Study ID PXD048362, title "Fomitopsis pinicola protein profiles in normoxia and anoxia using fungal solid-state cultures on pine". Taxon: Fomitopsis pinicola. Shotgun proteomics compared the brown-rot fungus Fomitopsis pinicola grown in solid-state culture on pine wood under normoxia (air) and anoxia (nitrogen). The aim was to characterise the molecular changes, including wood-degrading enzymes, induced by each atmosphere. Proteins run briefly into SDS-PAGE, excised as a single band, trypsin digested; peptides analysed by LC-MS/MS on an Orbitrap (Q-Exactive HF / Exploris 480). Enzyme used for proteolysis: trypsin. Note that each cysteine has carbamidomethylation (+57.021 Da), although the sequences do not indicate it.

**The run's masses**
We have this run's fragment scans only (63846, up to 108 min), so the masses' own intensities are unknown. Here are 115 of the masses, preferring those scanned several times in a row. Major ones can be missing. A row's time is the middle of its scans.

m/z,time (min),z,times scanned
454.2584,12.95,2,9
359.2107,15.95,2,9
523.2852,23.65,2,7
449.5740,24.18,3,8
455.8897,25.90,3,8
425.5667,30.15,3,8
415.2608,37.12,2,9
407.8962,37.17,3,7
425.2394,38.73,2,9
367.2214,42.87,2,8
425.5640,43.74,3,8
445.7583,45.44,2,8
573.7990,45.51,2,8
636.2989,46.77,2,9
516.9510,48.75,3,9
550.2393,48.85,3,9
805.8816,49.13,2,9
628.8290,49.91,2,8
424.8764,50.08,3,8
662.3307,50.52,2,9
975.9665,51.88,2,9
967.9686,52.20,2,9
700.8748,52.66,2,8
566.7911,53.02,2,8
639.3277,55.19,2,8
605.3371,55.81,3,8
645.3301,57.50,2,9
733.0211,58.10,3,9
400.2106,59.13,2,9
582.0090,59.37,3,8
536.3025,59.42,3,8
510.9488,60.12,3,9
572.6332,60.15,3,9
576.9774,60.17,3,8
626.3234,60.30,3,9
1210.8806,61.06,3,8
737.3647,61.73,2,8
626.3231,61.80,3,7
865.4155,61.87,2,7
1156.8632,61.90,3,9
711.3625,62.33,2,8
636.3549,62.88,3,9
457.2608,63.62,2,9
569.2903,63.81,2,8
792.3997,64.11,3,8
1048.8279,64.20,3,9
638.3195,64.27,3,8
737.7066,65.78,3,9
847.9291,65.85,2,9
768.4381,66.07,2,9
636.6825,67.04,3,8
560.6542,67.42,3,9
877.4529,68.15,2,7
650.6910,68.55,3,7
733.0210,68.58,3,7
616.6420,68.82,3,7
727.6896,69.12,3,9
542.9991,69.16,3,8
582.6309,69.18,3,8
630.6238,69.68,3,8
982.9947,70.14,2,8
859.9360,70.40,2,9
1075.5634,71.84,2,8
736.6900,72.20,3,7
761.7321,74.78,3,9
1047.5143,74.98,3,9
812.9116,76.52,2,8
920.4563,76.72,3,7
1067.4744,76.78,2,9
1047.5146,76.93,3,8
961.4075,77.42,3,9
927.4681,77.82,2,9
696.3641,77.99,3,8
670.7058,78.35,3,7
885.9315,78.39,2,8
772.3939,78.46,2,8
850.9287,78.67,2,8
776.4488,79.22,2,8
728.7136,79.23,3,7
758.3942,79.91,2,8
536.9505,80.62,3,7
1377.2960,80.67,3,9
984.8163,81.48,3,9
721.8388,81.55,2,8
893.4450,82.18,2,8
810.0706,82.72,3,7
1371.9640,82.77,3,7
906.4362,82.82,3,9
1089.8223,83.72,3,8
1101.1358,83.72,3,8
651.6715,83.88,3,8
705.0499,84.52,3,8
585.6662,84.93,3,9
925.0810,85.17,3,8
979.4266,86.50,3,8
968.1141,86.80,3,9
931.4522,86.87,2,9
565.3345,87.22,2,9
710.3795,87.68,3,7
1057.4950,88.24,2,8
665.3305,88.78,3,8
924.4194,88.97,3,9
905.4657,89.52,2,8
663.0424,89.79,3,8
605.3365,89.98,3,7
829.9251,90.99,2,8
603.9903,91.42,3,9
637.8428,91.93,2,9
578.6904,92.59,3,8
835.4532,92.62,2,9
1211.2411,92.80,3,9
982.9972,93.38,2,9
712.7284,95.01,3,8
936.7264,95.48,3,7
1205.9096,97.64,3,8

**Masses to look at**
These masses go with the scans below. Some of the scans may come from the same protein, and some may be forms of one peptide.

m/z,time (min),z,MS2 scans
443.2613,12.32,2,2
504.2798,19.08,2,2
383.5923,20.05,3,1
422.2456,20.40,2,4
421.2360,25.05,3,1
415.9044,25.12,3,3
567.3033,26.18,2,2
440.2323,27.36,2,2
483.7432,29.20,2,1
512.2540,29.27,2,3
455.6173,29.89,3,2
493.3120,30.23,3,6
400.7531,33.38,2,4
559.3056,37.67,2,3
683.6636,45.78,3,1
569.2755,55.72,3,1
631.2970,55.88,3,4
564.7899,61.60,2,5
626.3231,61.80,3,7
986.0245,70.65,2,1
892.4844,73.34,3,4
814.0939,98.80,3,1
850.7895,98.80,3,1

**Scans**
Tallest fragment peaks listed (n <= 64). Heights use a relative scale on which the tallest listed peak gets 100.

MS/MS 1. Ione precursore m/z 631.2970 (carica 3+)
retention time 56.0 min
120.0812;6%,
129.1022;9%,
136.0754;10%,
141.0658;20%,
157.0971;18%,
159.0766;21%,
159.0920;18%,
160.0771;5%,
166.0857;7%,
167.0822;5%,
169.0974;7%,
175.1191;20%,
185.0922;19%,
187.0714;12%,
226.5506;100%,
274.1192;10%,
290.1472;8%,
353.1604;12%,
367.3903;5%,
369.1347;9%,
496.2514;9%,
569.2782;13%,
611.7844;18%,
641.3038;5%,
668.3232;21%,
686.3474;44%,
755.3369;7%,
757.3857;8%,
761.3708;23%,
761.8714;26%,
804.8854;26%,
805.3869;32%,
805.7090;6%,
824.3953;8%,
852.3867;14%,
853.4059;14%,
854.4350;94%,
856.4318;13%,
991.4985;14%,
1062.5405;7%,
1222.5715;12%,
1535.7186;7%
Annotation: 175.1191 is y1 +R | 290.1472 is y2 +D | 686.3474 is y6 | 757.3857 is y7 +A | 854.4350 is y8 +P | 991.4985 is y9 +H | 496.2514 is y9(2+) | 1062.5405 is y10 +A | 1222.5715 is y11 +C | 611.7844 is y11(2+) | 668.3232 is y12(2+) +L | 761.3708 is y13(2+) +W | 804.8854 is y14(2+) +S | 853.4059 is y15(2+) +P | 569.2782 is y15(3+) | 187.0714 is b2 +AD | 159.0766 is a2 | 157.0971 is internal PS-CO | 167.0822 is internal PS-H2O | 169.0974 is internal PA | 185.0922 is internal PS | 274.1192 is internal SW | 369.1347 is internal CAH | 159.0920 is Imm-W | 761.8714 is y13(2+) isotope | 805.3869 is y14(2+) isotope
Match: ADPSWLCAHPAPGLEDR
Estimated confidence: very strong
Source protein: malate synthase (FOMPIDRAFT_1021806, S8FTN2, Fomitopsis schrenkii)

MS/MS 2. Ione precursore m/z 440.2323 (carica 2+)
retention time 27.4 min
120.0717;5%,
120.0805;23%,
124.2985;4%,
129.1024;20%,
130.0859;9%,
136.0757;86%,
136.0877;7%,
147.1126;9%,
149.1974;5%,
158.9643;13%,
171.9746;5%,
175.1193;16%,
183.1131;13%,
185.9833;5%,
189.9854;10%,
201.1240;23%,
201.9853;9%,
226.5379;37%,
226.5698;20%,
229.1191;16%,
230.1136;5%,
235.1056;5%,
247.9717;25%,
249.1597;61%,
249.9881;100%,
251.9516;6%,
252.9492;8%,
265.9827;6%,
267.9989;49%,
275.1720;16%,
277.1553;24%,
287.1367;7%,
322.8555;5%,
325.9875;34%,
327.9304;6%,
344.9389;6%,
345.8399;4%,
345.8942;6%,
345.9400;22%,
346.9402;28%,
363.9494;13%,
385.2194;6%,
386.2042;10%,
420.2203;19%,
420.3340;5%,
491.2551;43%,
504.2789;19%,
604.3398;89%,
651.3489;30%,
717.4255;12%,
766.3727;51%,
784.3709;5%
Annotation: 147.1126 is y1 +K | 275.1720 is y3 +GA | 504.2789 is y5 +TQ | 651.3489 is y6 +F | 766.3727 is y7 +D | 229.1191 is b2 +ID | 129.1024 is y1-H2O | 130.0859 is y1-NH3 | 385.2194 is y4-H2O | 386.2042 is y4-NH3 | 201.1240 is a2 | 120.0805 is Imm-F
Match: IDFTQGAK
Estimated confidence: very strong
Source protein: malate synthase (FOMPIDRAFT_1021806, S8FTN2, Fomitopsis schrenkii)
Probably mixed in: YLLASSAR (2+), giving 175.1193 is y1 | 277.1553 is b2 | 420.2203 is y4 | 491.2551 is y5 | 604.3398 is y6 | 717.4255 is y7

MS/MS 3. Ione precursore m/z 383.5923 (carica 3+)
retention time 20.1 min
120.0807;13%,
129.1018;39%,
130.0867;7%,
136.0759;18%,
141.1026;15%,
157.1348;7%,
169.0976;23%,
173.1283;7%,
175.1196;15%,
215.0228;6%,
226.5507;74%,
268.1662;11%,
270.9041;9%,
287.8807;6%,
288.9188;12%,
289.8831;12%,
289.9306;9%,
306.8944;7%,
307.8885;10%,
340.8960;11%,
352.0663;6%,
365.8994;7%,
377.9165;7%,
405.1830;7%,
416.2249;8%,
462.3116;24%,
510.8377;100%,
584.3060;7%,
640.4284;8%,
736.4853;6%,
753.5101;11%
Annotation: 175.1196 is y1 +R | 640.4284 is y5 | 753.5101 is y6 +L | 462.3116 is y8(2+) +AV | 510.8377 is y9(2+) +P | 340.8960 is y9(3+) | 736.4853 is y6-NH3 | 377.9165 is precursor-NH3(3+) | 268.1662 is internal PAV
Match: KPAVLIVRPR
Estimated confidence: very strong
Source protein: malate synthase (FOMPIDRAFT_1021806, S8FTN2, Fomitopsis schrenkii)

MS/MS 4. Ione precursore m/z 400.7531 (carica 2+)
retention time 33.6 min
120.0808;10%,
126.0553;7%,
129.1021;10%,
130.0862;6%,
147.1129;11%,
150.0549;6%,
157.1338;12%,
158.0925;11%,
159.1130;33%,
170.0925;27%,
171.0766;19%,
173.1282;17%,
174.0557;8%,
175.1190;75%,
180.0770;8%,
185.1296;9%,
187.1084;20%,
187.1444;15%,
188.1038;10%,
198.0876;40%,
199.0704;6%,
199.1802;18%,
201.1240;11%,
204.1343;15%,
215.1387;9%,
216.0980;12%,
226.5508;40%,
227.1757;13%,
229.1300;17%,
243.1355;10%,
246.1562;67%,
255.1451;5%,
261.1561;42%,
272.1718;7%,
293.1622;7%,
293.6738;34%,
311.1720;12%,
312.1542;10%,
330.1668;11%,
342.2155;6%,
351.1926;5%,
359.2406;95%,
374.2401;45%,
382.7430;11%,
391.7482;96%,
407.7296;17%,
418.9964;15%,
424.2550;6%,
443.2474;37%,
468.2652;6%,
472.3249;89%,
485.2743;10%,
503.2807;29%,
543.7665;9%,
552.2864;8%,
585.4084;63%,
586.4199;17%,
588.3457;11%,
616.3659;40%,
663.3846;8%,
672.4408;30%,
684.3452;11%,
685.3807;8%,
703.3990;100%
Annotation: 175.1190 is y1 +R | 246.1562 is y2 +A | 359.2406 is y3 +I | 472.3249 is y4 +L | 585.4084 is y5 +L | 672.4408 is y6 +S | 216.0980 is b2 +QS | 158.0925 is y1-NH3 | 229.1300 is y2-NH3 | 342.2155 is y3-NH3 | 198.0876 is b2-H2O | 199.0704 is b2-NH3 | 311.1720 is b3-H2O | 312.1542 is b3-NH3 | 424.2550 is b4-H2O | 188.1038 is a2 | 391.7482 is precursor-H2O(2+) | 157.1338 is internal IA-CO | 173.1282 is internal SL-CO | 185.1296 is internal IA | 199.1802 is internal LL-CO | 201.1240 is internal SL | 227.1757 is internal LL
Match: QSLLIAR
Estimated confidence: strong
Source protein: malate synthase (FOMPIDRAFT_1021806, S8FTN2, Fomitopsis schrenkii)
Probably mixed in: VSLELGGK (2+), giving 147.1129 is y1 | 187.1084 is b2 | 204.1343 is y2 | 261.1561 is y3 | 374.2401 is y4 | 503.2807 is y5 | 616.3659 is y6 | 703.3990 is y7

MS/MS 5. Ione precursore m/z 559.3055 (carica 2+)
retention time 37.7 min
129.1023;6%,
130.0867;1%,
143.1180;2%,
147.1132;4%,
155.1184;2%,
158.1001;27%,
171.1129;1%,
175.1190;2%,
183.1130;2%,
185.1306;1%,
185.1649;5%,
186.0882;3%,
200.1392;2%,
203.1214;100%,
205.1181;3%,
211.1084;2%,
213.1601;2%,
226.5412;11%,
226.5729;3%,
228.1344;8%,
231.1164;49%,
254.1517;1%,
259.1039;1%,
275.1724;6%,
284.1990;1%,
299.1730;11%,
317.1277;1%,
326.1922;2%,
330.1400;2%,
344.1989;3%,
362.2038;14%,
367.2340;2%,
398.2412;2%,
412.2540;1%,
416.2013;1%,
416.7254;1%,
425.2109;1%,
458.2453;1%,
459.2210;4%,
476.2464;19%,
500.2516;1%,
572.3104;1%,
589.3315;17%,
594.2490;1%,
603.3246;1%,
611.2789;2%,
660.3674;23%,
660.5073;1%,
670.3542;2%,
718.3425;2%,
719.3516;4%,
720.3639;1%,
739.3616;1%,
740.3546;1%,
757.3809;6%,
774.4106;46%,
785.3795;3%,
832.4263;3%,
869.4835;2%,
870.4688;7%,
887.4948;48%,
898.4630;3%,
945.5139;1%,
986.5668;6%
Annotation: 147.1132 is y1 +K | 275.1724 is y3 +GA | 362.2038 is y4 +S | 476.2464 is y5 +N | 589.3315 is y6 +L | 660.3674 is y7 +A | 774.4106 is y8 +N | 887.4948 is y9 +I | 986.5668 is y10 +V | 231.1164 is b2 +MV | 344.1989 is b3 +I | 458.2453 is b4 +N | 129.1023 is y1-H2O | 130.0867 is y1-NH3 | 200.1392 is y2-H2O | 459.2210 is y5-NH3 | 572.3104 is y6-NH3 | 757.3809 is y8-NH3 | 869.4835 is y9-H2O | 870.4688 is y9-NH3 | 326.1922 is b3-H2O | 203.1214 is a2 | 185.1306 is internal AL | 185.1649 is internal VI-CO | 186.0882 is internal NA | 213.1601 is internal VI | 228.1344 is internal IN | 259.1039 is internal NSG | 299.1730 is internal INA | 330.1400 is internal NSGA | 398.2412 is internal VINA | 412.2540 is internal INAL
Match: MVINALNSGAK
Estimated confidence: very strong
Source protein: malate synthase (FOMPIDRAFT_1021806, S8FTN2, Fomitopsis schrenkii)

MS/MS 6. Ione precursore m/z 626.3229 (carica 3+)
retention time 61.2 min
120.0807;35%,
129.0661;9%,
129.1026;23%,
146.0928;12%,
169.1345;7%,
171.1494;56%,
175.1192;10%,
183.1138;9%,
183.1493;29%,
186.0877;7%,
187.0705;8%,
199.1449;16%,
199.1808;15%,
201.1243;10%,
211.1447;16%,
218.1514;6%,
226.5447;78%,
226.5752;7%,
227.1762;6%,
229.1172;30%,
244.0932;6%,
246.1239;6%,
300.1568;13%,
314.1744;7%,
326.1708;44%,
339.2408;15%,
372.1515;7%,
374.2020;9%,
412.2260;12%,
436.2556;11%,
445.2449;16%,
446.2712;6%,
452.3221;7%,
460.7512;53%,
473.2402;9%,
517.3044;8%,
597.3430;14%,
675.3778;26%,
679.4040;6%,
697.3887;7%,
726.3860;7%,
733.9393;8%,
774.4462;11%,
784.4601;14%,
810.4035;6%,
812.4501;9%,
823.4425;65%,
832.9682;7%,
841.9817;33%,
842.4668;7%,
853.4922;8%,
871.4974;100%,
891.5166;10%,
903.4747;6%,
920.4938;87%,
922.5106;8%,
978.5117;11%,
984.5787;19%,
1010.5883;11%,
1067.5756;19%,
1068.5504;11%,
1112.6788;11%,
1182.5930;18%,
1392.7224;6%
Annotation: 175.1192 is y1 +R | 597.3430 is y5 | 726.3860 is y6 +E | 823.4425 is y7 +P | 412.2260 is y7(2+) | 920.4938 is y8 +P | 460.7512 is y8(2+) | 1067.5756 is y9 +F | 1182.5930 is y10 +D | 1392.7224 is y12 +PL | 229.1172 is b2 +LD | 300.1568 is b3 +A | 810.4035 is b8 | 903.4747 is y8-NH3 | 201.1243 is a2 | 244.0932 is internal DAG | 326.1708 is internal PLD | 372.1515 is internal DAGQ | 473.2402 is internal PLDF | 120.0807 is Imm-F
Match: LDAGQPLDFPPETAHIR
Estimated confidence: very strong
Source protein: malate synthase (FOMPIDRAFT_1021806, S8FTN2, Fomitopsis schrenkii)

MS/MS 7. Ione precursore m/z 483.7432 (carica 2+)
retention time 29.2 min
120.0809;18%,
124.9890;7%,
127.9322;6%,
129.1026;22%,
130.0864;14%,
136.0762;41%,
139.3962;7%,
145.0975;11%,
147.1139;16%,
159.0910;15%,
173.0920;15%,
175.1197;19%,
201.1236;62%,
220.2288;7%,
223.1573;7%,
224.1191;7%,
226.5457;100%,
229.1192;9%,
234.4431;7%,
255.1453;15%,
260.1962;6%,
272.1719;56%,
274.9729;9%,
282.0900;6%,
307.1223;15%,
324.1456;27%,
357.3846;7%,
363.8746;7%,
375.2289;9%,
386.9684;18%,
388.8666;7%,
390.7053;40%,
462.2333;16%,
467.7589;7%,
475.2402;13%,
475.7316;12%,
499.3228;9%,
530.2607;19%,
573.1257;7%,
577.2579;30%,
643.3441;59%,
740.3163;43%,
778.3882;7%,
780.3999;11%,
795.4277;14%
Annotation: 175.1197 is y1 +R | 272.1719 is y2 +P | 530.2607 is y4 +EE | 643.3441 is y5 +L | 780.3999 is y6 +H | 390.7053 is y6(2+) | 324.1456 is b2 +WH | 255.1453 is y2-NH3 | 159.0910 is Imm-W
Match: WHLEEPR
Estimated confidence: very strong
Source protein: malate synthase (FOMPIDRAFT_1021806, S8FTN2, Fomitopsis schrenkii)

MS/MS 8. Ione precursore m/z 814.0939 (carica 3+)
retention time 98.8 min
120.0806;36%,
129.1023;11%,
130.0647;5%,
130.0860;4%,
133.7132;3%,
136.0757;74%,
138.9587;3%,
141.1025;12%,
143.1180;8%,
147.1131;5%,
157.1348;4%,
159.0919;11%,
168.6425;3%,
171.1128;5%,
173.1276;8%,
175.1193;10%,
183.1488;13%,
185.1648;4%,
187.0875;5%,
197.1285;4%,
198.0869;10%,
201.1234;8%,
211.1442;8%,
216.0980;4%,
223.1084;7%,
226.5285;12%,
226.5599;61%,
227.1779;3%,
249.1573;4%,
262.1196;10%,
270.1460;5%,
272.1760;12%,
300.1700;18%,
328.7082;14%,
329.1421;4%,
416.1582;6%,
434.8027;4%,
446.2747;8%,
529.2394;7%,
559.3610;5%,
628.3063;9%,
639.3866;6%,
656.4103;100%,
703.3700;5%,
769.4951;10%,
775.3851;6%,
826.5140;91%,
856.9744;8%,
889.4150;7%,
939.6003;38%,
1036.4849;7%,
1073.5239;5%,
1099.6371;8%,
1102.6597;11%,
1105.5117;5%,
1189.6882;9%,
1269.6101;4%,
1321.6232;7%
Annotation: 175.1193 is y1 +R | 446.2747 is y4 +GTI | 559.3610 is y5 +L | 656.4103 is y6 +P | 328.7082 is y6(2+) | 769.4951 is y7 +I | 826.5140 is y8 +G | 939.6003 is y9 +I | 1102.6597 is y10 +Y | 1189.6882 is y11 +S | 300.1700 is b2 +LW | 529.2394 is b4 +ND | 628.3063 is b5 +V | 775.3851 is b6 +F | 889.4150 is b7 +N | 1036.4849 is b8 +F | 639.3866 is y6-NH3 | 1105.5117 is b9-H2O | 272.1760 is a2 | 143.1180 is internal IG-CO | 171.1128 is internal IG | 183.1488 is internal IP-CO | 198.0869 is internal SQ-H2O | 211.1442 is internal IP | 216.0980 is internal SQ | 262.1196 is internal FN | 416.1582 is internal WND | 120.0806 is Imm-F | 136.0757 is Imm-Y | 159.0919 is Imm-W
Match: LWNDVFNFSQSYIGIPLGTIR
Estimated confidence: very strong
Source protein: malate synthase (FOMPIDRAFT_1021806, S8FTN2, Fomitopsis schrenkii)

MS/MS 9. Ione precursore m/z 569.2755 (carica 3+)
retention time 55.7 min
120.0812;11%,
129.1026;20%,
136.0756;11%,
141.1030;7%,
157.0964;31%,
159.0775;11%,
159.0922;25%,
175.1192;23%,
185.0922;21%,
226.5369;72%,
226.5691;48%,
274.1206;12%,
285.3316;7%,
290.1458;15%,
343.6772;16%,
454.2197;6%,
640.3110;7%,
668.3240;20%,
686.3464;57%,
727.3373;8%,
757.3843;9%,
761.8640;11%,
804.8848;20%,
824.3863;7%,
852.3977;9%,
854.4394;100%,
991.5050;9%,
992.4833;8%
Relative to scan 1, the neutral mass is about 186.06 Da lighter. The peaks in common include that scan's y1, y2, y6, y7, y8, y9, y12(2+) and y14(2+).
Annotation: 175.1192 is y1 +R | 290.1458 is y2 +D | 686.3464 is y6 | 343.6772 is y6(2+) | 757.3843 is y7 +A | 854.4394 is y8 +P | 991.5050 is y9 +H | 668.3240 is y12(2+) +LCA | 804.8848 is y14(2+) +SW | 185.0922 is b2 +PS | 157.0964 is a2 | 274.1206 is internal SW | 159.0922 is Imm-W
Match: PSWLCAHPAPGLEDR
Estimated confidence: very strong
Source protein: malate synthase (FOMPIDRAFT_1021806, S8FTN2, Fomitopsis schrenkii)

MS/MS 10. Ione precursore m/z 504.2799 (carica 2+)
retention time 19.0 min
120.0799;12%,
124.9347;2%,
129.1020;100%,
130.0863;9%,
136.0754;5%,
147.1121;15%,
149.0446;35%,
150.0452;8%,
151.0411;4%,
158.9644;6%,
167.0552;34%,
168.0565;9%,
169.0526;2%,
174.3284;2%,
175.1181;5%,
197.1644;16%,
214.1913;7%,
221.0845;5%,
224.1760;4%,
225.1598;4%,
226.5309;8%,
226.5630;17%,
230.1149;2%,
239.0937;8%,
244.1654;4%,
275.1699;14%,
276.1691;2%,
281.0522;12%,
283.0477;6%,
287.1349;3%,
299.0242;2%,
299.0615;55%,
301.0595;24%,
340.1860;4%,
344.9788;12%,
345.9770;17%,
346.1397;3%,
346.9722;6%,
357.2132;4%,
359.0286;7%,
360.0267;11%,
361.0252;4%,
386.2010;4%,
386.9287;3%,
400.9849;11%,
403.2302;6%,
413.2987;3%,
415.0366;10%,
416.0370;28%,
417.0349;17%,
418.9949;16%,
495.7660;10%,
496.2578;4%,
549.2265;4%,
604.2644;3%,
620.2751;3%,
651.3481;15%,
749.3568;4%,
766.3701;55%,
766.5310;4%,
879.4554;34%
Compared with scan 2, the neutral mass is about 128.10 Da heavier. Recurring here: scan 2's y1, y3, y6 and y7. Shifted by that mass: scan 2's b2 to 357.2132 (b3 here).
Annotation: 147.1121 is y1 +K | 275.1699 is y3 +GA | 403.2302 is y4 +Q | 651.3481 is y6 +FT | 766.3701 is y7 +D | 879.4554 is y8 +I | 357.2132 is b3 +KID | 129.1020 is y1-H2O | 130.0863 is y1-NH3 | 386.2010 is y4-NH3 | 749.3568 is y7-NH3 | 224.1760 is b2-H2O | 225.1598 is b2-NH3 | 340.1860 is b3-NH3 | 214.1913 is a2 | 495.7660 is precursor-NH3(2+) | 287.1349 is internal TQG | 120.0799 is Imm-F
Match: KIDFTQGAK
Estimated confidence: very strong
Source protein: malate synthase (FOMPIDRAFT_1021806, S8FTN2, Fomitopsis schrenkii)

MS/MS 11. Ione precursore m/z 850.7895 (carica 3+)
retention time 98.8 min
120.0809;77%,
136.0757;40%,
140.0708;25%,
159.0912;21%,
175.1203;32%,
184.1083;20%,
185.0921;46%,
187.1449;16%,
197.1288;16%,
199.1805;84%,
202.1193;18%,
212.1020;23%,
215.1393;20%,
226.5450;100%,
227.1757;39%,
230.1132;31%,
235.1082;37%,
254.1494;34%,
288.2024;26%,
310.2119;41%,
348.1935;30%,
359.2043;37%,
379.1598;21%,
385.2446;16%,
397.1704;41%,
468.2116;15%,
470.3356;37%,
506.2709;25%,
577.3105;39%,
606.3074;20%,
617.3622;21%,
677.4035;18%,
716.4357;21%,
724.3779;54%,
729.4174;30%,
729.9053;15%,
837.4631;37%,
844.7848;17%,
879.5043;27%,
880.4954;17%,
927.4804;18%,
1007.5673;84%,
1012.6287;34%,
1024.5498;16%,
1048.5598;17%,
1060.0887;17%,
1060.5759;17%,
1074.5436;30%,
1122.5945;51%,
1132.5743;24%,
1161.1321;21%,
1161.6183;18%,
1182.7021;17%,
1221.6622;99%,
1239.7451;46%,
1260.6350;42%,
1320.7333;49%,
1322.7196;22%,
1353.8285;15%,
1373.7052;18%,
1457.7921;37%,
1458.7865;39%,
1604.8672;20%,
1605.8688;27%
Annotation: 175.1203 is y1 +R | 359.2043 is y3 +PS | 506.2709 is y4 +F | 577.3105 is y5 +A | 724.3779 is y6 +F | 837.4631 is y7 +L | 1007.5673 is y9 +GL | 1122.5945 is y10 +D | 1221.6622 is y11 +V | 1320.7333 is y12 +V | 1457.7921 is y13 +H | 1604.8672 is y14 +F | 230.1132 is b2 +QT | 212.1020 is b2-H2O | 927.4804 is b9-H2O | 1074.5436 is b10-H2O | 606.3074 is b11-H2O(2+) | 202.1193 is a2 | 844.7848 is precursor-NH3(3+) | 120.0809 is Imm-F | 1458.7865 is y13 isotope | 1605.8688 is y14 isotope
Match: QTTTADLTLFHVVDGLLFAFPSR picked at isotope +1
Estimated confidence: strong

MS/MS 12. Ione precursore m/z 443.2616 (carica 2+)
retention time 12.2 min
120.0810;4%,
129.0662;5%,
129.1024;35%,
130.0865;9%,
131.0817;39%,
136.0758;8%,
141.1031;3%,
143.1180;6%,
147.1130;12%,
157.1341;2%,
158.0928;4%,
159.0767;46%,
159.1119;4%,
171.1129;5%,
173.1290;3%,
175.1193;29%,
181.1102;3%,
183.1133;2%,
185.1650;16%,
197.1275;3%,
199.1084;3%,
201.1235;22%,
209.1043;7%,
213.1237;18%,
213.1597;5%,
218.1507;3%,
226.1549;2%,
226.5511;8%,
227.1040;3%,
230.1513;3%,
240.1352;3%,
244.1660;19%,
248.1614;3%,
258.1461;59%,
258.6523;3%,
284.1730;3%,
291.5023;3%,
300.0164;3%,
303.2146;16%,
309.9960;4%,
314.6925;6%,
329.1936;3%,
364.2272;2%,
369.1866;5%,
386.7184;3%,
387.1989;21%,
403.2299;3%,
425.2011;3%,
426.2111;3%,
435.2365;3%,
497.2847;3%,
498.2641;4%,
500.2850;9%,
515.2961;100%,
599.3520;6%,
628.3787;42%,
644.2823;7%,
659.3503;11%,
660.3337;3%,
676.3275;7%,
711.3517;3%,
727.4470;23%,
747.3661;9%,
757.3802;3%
Annotation: 147.1130 is y1 +K | 303.2146 is y2 +R | 515.2961 is y4 +PD | 628.3787 is y5 +L | 314.6925 is y5(2+) | 727.4470 is y6 +V | 364.2272 is y6(2+) | 159.0767 is b2 +SA | 258.1461 is b3 +V | 129.1024 is y1-H2O | 130.0865 is y1-NH3 | 497.2847 is y4-H2O | 498.2641 is y4-NH3 | 240.1352 is b3-H2O | 131.0817 is a2 | 230.1513 is a3 | 143.1180 is internal AV-CO | 171.1129 is internal AV | 185.1650 is internal VL-CO | 213.1597 is internal VL | 369.1866 is internal PDR
Match: SAVLPDRK
Estimated confidence: very strong
Source protein: malate synthase (FOMPIDRAFT_1021806, S8FTN2, Fomitopsis schrenkii)

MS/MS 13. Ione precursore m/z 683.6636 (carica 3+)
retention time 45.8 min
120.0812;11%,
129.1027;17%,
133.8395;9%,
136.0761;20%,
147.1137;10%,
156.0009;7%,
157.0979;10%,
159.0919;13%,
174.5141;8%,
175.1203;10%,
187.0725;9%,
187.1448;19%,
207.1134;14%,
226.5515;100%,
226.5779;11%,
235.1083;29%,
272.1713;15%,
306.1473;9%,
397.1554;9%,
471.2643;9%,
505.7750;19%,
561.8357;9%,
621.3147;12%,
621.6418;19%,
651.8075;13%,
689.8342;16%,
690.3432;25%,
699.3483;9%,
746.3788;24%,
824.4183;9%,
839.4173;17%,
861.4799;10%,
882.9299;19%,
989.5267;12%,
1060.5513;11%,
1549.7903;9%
Annotation: 175.1203 is y1 +R | 505.7750 is y9(2+) | 689.8342 is y12(2+) +CAH | 746.3788 is y13(2+) +L | 839.4173 is y14(2+) +W | 882.9299 is y15(2+) +S | 187.0725 is b2 +AD | 159.0919 is Imm-W
Match: ADPSWLCAHPAPGLEDRR picked at isotope +1
Estimated confidence: strong
Source protein: malate synthase (FOMPIDRAFT_1021806, S8FTN2, Fomitopsis schrenkii)

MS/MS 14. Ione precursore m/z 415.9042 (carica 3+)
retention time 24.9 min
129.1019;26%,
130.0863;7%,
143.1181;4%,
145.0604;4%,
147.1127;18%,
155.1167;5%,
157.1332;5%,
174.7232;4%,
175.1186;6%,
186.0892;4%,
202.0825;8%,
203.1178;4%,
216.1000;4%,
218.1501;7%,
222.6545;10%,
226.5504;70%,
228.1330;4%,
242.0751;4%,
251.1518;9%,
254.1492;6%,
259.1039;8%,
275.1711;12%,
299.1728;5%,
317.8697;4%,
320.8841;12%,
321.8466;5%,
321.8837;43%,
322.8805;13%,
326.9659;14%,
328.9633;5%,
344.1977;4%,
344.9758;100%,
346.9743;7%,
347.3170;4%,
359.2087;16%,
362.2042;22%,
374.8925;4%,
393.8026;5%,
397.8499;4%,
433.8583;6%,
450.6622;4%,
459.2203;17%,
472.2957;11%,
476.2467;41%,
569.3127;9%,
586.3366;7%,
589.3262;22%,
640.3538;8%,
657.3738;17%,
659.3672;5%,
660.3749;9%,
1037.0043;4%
Against scan 5, the neutral mass is about 128.09 Da heavier. Recurring here: that scan's y1, y3, y4, y5, y6 and y7. Shifted by that mass: scan 5's b2 to 359.2087 (b3 here), b3 to 472.2957 (b4 here), b4 to 586.3366 (b5 here).
Annotation: 147.1127 is y1 +K | 218.1501 is y2 +A | 275.1711 is y3 +G | 362.2042 is y4 +S | 476.2467 is y5 +N | 589.3262 is y6 +L | 660.3749 is y7 +A | 359.2087 is b3 +KMV | 472.2957 is b4 +I | 586.3366 is b5 +N | 657.3738 is b6 +A | 129.1019 is y1-H2O | 130.0863 is y1-NH3 | 344.1977 is y4-H2O | 459.2203 is y5-NH3 | 569.3127 is b5-NH3 | 640.3538 is b6-NH3 | 216.1000 is internal SGA | 259.1039 is internal NSG | 299.1728 is internal INA
Match: KMVINALNSGAK
Estimated confidence: very strong
Source protein: malate synthase (FOMPIDRAFT_1021806, S8FTN2, Fomitopsis schrenkii)

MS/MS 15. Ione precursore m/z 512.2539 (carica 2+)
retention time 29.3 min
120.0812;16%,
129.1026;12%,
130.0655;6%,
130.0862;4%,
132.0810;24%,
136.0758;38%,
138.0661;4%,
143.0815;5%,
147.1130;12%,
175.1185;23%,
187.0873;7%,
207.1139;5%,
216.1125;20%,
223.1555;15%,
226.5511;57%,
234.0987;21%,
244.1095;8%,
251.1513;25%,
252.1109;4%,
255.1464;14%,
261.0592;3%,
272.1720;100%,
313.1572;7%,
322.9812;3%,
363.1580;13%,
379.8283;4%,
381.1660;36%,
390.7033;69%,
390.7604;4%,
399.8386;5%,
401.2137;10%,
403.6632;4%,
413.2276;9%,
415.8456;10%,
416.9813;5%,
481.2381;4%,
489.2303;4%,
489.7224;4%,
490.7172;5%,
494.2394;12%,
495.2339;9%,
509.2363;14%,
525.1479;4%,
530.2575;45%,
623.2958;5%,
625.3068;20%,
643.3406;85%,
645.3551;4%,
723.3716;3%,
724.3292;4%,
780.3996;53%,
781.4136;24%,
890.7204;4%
Against scan 7, this peptide measures about 57.02 Da heavier. Shared peaks include scan 7's y1, y2, y4, y5, y6 and y6(2+). Shifted by that mass: that scan's b2 to 381.1660 (b3 here).
Annotation: 175.1185 is y1 +R | 272.1720 is y2 +P | 401.2137 is y3 +E | 530.2575 is y4 +E | 643.3406 is y5 +L | 780.3996 is y6 +H | 390.7033 is y6(2+) | 244.1095 is b2 +GW | 381.1660 is b3 +H | 623.2958 is b5 +LE | 255.1464 is y2-NH3 | 363.1580 is b3-H2O | 216.1125 is a2 | 223.1555 is internal HL-CO | 251.1513 is internal HL | 509.2363 is internal HLEE
Match: GWHLEEPR
Estimated confidence: very strong
Source protein: malate synthase (FOMPIDRAFT_1021806, S8FTN2, Fomitopsis schrenkii)

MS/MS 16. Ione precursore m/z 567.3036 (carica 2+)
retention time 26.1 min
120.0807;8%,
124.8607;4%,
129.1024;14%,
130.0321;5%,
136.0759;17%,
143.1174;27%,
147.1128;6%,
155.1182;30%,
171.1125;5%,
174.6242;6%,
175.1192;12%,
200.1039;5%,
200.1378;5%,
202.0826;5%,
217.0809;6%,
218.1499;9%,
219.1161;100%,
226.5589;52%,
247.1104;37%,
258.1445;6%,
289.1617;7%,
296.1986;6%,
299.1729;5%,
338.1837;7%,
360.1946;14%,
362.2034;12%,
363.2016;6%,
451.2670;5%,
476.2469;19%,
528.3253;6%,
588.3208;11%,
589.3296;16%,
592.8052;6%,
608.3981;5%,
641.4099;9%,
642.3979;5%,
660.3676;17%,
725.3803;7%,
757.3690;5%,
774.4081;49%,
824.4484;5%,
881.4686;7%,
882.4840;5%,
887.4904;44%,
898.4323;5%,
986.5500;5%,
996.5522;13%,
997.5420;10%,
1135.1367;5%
Compared with scan 5, the neutral mass is about 16.00 Da heavier. The peaks in common include that scan's y1, y4, y5, y6, y7, y8 and y9. Moved by the same mass: that scan's b2 to 247.1104, b3 to 360.1946.
Annotation: 147.1128 is y1 +K | 218.1499 is y2 +A | 362.2034 is y4 +SG | 476.2469 is y5 +N | 589.3296 is y6 +L | 660.3676 is y7 +A | 774.4081 is y8 +N | 887.4904 is y9 +I | 247.1104 is b2 +M[Oxidation]V | 360.1946 is b3 +I | 129.1024 is y1-H2O | 200.1378 is y2-H2O | 258.1445 is y3-NH3 | 296.1986 is b3-CH4SO | 219.1161 is a2 | 202.0826 is internal NS | 299.1729 is internal INA
Match: M[Oxidation]VINALNSGAK
Estimated confidence: very strong
Source protein: malate synthase (FOMPIDRAFT_1021806, S8FTN2, Fomitopsis schrenkii)

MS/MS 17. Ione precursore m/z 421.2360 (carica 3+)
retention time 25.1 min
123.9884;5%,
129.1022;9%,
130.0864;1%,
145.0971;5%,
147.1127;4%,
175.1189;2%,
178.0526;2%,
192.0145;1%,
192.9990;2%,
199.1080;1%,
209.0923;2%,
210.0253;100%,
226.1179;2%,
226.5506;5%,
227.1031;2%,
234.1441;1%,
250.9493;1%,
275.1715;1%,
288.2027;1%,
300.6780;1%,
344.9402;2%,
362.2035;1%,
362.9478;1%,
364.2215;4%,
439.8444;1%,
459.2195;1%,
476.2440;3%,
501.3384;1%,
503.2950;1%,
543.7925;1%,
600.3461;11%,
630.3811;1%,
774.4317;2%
Compared with scan 14, this peptide measures about 16.00 Da heavier. The peaks in common include that scan's y1, y3, y4 and y5.
Annotation: 147.1127 is y1 +K | 275.1715 is y3 +GA | 362.2035 is y4 +S | 476.2440 is y5 +N | 129.1022 is y1-H2O | 130.0864 is y1-NH3 | 459.2195 is y5-NH3
Match: KM[Oxidation]VINALNSGAK
Estimated confidence: strong
Source protein: malate synthase (FOMPIDRAFT_1021806, S8FTN2, Fomitopsis schrenkii)

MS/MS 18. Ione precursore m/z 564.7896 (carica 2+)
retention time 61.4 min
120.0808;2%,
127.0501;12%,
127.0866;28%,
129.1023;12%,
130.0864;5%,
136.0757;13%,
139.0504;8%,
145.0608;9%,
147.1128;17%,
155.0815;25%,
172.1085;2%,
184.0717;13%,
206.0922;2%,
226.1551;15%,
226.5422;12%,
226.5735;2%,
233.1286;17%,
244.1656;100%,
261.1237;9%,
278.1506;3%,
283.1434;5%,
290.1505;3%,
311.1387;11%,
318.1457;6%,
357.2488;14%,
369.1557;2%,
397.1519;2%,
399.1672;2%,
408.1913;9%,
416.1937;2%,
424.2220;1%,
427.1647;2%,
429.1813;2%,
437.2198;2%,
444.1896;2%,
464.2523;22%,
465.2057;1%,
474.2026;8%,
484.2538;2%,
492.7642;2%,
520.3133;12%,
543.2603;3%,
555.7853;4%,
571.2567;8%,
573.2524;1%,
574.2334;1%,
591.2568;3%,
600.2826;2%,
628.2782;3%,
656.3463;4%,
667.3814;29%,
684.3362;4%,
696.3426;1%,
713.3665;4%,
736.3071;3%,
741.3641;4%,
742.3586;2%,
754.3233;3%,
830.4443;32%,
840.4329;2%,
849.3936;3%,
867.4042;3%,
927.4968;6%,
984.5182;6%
Annotation: 147.1128 is y1 +K | 244.1656 is y2 +P | 357.2488 is y3 +L | 520.3133 is y4 +Y | 667.3814 is y5 +F | 830.4443 is y6 +Y | 927.4968 is y7 +P | 464.2523 is y7(2+) | 984.5182 is y8 +G | 492.7642 is y8(2+) | 145.0608 is b2 +GS | 129.1023 is y1-H2O | 130.0864 is y1-NH3 | 226.1551 is y2-H2O | 484.2538 is y8-NH3(2+) | 127.0501 is b2-H2O | 184.0717 is b3-H2O | 444.1896 is b5-H2O | 591.2568 is b6-H2O | 754.3233 is b7-H2O | 867.4042 is b8-H2O | 555.7853 is precursor-H2O(2+) | 127.0866 is internal GP-CO | 155.0815 is internal GP | 233.1286 is internal PY-CO | 261.1237 is internal PY | 283.1434 is internal YF-CO | 311.1387 is internal YF | 318.1457 is internal GPY | 408.1913 is internal PYF | 424.2220 is internal FYL | 474.2026 is internal YFY | 571.2567 is internal PYFY | 684.3362 is internal PYFYL | 120.0808 is Imm-F | 136.0757 is Imm-Y
Match: GSGPYFYLPK
Estimated confidence: very strong
Source protein: malate synthase (FOMPIDRAFT_1021806, S8FTN2, Fomitopsis schrenkii)

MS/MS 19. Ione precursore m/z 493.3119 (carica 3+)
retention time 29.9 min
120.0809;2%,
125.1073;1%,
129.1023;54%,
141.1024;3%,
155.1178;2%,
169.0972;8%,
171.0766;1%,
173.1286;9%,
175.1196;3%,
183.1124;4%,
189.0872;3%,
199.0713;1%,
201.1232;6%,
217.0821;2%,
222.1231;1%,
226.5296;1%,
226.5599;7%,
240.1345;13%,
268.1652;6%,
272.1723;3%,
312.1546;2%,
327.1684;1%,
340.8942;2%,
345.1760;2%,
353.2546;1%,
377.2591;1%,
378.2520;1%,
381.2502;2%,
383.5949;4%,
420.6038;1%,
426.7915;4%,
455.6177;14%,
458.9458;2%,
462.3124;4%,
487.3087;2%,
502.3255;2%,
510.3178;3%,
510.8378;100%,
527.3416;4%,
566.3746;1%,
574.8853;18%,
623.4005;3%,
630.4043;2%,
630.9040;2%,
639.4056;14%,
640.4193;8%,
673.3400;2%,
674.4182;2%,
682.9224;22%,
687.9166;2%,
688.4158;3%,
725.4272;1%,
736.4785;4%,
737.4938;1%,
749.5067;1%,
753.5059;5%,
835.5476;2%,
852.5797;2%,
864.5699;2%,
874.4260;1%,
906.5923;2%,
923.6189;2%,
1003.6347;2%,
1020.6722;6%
Relative to scan 3, the neutral mass is about 329.16 Da heavier. Recurring here: scan 3's y1, y5, y6, y8(2+) and y9(2+).
Annotation: 175.1196 is y1 +R | 272.1723 is y2 +P | 527.3416 is y4 +VR | 640.4193 is y5 +I | 753.5059 is y6 +L | 377.2591 is y6(2+) | 852.5797 is y7 +V | 426.7915 is y7(2+) | 923.6189 is y8 +A | 462.3124 is y8(2+) | 1020.6722 is y9 +P | 510.8378 is y9(2+) | 574.8853 is y10(2+) +K | 383.5949 is y10(3+) | 639.4056 is y11(2+) +E | 682.9224 is y12(2+) +S | 455.6177 is y12(3+) | 201.1232 is b2 +LS | 725.4272 is b7 | 510.3178 is y4-NH3 | 623.4005 is y5-NH3 | 736.4785 is y6-NH3 | 835.5476 is y7-NH3 | 906.5923 is y8-NH3 | 1003.6347 is y9-NH3 | 502.3255 is y9-NH3(2+) | 566.3746 is y10-NH3(2+) | 630.4043 is y11-H2O(2+) | 183.1124 is b2-H2O | 312.1546 is b3-H2O | 173.1286 is a2 | 487.3087 is precursor-H2O(3+) | 141.1024 is internal PA-CO | 169.0972 is internal PA | 189.0872 is internal SE-CO | 199.0713 is internal SE-H2O | 217.0821 is internal SE | 268.1652 is internal PAV | 327.1684 is internal SEK-H2O | 345.1760 is internal SEK | 381.2502 is internal PAVL | 630.9040 is y11-H2O(2+) isotope
Match: LSEKPAVLIVRPR
Estimated confidence: very strong
Source protein: malate synthase (FOMPIDRAFT_1021806, S8FTN2, Fomitopsis schrenkii)

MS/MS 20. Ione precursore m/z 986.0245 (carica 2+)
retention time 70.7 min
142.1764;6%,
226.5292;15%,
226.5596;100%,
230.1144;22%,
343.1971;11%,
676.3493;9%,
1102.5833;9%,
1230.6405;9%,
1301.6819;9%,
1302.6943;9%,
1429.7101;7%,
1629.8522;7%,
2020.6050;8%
Annotation: 676.3493 is y6 | 1102.5833 is y10 | 1230.6405 is y11 +Q | 1301.6819 is y12 +A | 230.1144 is b2 +TQ | 343.1971 is b3 +L | 1302.6943 is y12 isotope
Match: TQLAQQAQAEILTEDALK
Estimated confidence: strong
Source protein: malate synthase (FOMPIDRAFT_1021806, S8FTN2, Fomitopsis schrenkii)

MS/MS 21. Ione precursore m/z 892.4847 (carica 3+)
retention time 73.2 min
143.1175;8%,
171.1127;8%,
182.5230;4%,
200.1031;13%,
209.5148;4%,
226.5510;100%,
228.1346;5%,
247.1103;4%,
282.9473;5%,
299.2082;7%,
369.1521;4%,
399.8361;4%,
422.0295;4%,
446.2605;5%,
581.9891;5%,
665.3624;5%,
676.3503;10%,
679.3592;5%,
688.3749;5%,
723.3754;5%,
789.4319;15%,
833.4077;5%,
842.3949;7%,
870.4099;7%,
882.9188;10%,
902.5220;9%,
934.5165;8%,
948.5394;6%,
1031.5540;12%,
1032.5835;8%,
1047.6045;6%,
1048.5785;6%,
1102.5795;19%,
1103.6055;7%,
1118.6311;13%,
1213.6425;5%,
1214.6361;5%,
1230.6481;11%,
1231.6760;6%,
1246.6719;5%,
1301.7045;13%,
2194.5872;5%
Relative to scan 20, this peptide measures about 704.40 Da heavier. Shared peaks include scan 20's y6, y10, y11 and y12. Moved by the same mass: scan 20's b2 to 934.5165 (b9 here), b3 to 1047.6045 (b10 here).
Annotation: 446.2605 is y4 | 676.3503 is y6 +TE | 789.4319 is y7 +L | 902.5220 is y8 +I | 1031.5540 is y9 +E | 1102.5795 is y10 +A | 1230.6481 is y11 +Q | 1301.7045 is y12 +A | 171.1127 is b2 +VA | 228.1346 is b3 +G | 934.5165 is b9 | 1047.6045 is b10 +L | 1118.6311 is b11 +A | 1246.6719 is b12 +Q | 1213.6425 is y11-NH3 | 688.3749 is b7-NH3 | 679.3592 is b13-NH3(2+) | 143.1175 is a2 | 200.1031 is internal AQ | 1214.6361 is y11-NH3 isotope
Match: VAGVQIHTQLAQQAQAEILTEDALK
Estimated confidence: very strong
Source protein: malate synthase (FOMPIDRAFT_1021806, S8FTN2, Fomitopsis schrenkii)

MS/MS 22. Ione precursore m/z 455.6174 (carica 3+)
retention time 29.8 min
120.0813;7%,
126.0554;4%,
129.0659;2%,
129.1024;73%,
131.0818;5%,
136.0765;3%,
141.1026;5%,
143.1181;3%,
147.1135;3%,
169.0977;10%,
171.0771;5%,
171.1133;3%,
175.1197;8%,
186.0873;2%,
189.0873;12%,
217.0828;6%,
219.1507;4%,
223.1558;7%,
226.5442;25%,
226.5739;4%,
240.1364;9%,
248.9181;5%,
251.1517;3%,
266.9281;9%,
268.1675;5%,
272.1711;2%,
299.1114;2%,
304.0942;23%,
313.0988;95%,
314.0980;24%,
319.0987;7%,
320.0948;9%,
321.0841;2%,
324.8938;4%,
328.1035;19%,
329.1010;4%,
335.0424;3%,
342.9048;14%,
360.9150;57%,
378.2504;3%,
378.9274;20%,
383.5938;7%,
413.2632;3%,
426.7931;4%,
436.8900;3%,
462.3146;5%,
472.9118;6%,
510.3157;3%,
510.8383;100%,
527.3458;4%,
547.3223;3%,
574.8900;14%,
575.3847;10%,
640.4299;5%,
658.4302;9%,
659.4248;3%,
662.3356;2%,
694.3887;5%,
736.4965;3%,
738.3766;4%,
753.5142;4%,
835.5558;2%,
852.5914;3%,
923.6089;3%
Compared with scan 19, this peptide measures about 113.08 Da lighter. Recurring here: scan 19's y6, y7, y7(2+), y8, y8(2+), y9(2+), y10(2+) and y10(3+).
Annotation: 175.1197 is y1 +R | 272.1711 is y2 +P | 527.3458 is y4 +VR | 640.4299 is y5 +I | 753.5142 is y6 +L | 852.5914 is y7 +V | 426.7931 is y7(2+) | 923.6089 is y8 +A | 462.3146 is y8(2+) | 510.8383 is y9(2+) +P | 574.8900 is y10(2+) +K | 383.5938 is y10(3+) | 217.0828 is b2 +SE | 510.3157 is y4-NH3 | 736.4965 is y6-NH3 | 835.5558 is y7-NH3 | 189.0873 is a2 | 268.1675 is internal PAV
Match: SEKPAVLIVRPR
Estimated confidence: very strong
Source protein: malate synthase (FOMPIDRAFT_1021806, S8FTN2, Fomitopsis schrenkii)

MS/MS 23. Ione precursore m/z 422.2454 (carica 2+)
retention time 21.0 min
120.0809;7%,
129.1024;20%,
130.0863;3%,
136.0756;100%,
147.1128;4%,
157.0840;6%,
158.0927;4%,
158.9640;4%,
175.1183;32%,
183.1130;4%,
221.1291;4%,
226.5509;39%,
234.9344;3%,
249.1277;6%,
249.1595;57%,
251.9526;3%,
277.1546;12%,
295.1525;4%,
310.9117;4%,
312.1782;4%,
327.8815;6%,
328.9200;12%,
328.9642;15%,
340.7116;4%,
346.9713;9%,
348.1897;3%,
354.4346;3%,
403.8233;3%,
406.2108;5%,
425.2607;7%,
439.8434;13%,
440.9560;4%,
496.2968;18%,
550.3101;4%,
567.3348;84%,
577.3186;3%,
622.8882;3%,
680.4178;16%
Annotation: 175.1183 is y1 +R | 312.1782 is y2 +H | 425.2607 is y3 +L | 496.2968 is y4 +A | 567.3348 is y5 +A | 680.4178 is y6 +L | 340.7116 is y6(2+) | 277.1546 is b2 +YL | 348.1897 is b3 +A | 158.0927 is y1-NH3 | 295.1525 is y2-NH3 | 550.3101 is y5-NH3 | 249.1595 is a2 | 136.0756 is Imm-Y
Match: YLAALHR
Estimated confidence: very strong
Source protein: malate synthase (FOMPIDRAFT_1021806, S8FTN2, Fomitopsis schrenkii)

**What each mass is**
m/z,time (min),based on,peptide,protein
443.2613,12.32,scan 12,SAVLPDRK,malate synthase (S8FTN2)
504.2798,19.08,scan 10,KIDFTQGAK,malate synthase (S8FTN2)
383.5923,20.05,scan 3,KPAVLIVRPR,malate synthase (S8FTN2)
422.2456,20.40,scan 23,YLAALHR,malate synthase (S8FTN2)
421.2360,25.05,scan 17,KM[Oxidation]VINALNSGAK,malate synthase (S8FTN2)
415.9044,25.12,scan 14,KMVINALNSGAK,malate synthase (S8FTN2)
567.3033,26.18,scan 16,M[Oxidation]VINALNSGAK,malate synthase (S8FTN2)
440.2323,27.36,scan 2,IDFTQGAK,malate synthase (S8FTN2)
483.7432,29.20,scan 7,WHLEEPR,malate synthase (S8FTN2)
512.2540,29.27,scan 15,GWHLEEPR,malate synthase (S8FTN2)
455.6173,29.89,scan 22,SEKPAVLIVRPR,malate synthase (S8FTN2)
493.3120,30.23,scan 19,LSEKPAVLIVRPR,malate synthase (S8FTN2)
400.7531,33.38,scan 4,QSLLIAR,malate synthase (S8FTN2)
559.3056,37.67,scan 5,MVINALNSGAK,malate synthase (S8FTN2)
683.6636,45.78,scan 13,ADPSWLCAHPAPGLEDRR picked at isotope +1,malate synthase (S8FTN2)
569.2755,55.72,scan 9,PSWLCAHPAPGLEDR,malate synthase (S8FTN2)
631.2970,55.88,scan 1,ADPSWLCAHPAPGLEDR,malate synthase (S8FTN2)
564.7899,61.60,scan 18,GSGPYFYLPK,malate synthase (S8FTN2)
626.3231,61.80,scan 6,LDAGQPLDFPPETAHIR,malate synthase (S8FTN2)
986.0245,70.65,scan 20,TQLAQQAQAEILTEDALK,malate synthase (S8FTN2)
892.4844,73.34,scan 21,VAGVQIHTQLAQQAQAEILTEDALK,malate synthase (S8FTN2)
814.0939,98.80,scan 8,LWNDVFNFSQSYIGIPLGTIR,malate synthase (S8FTN2)
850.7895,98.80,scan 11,QTTTADLTLFHVVDGLLFAFPSR picked at isotope +1,-

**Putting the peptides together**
- Scans 1, 2, 3, 4, 5, 6, 7, 8, 9, 10, 12, 13, 14, 15, 16, 17, 18, 19, 20, 21, 22 and 23: 20 peptides of malate synthase (FOMPIDRAFT_1021806, S8FTN2, Fomitopsis schrenkii). These scans cover residues 2-33, 40-46, 53-87, 97-108, 139-147, 151-171, 201-210, 219-239 and 287-294 of its 539 residues.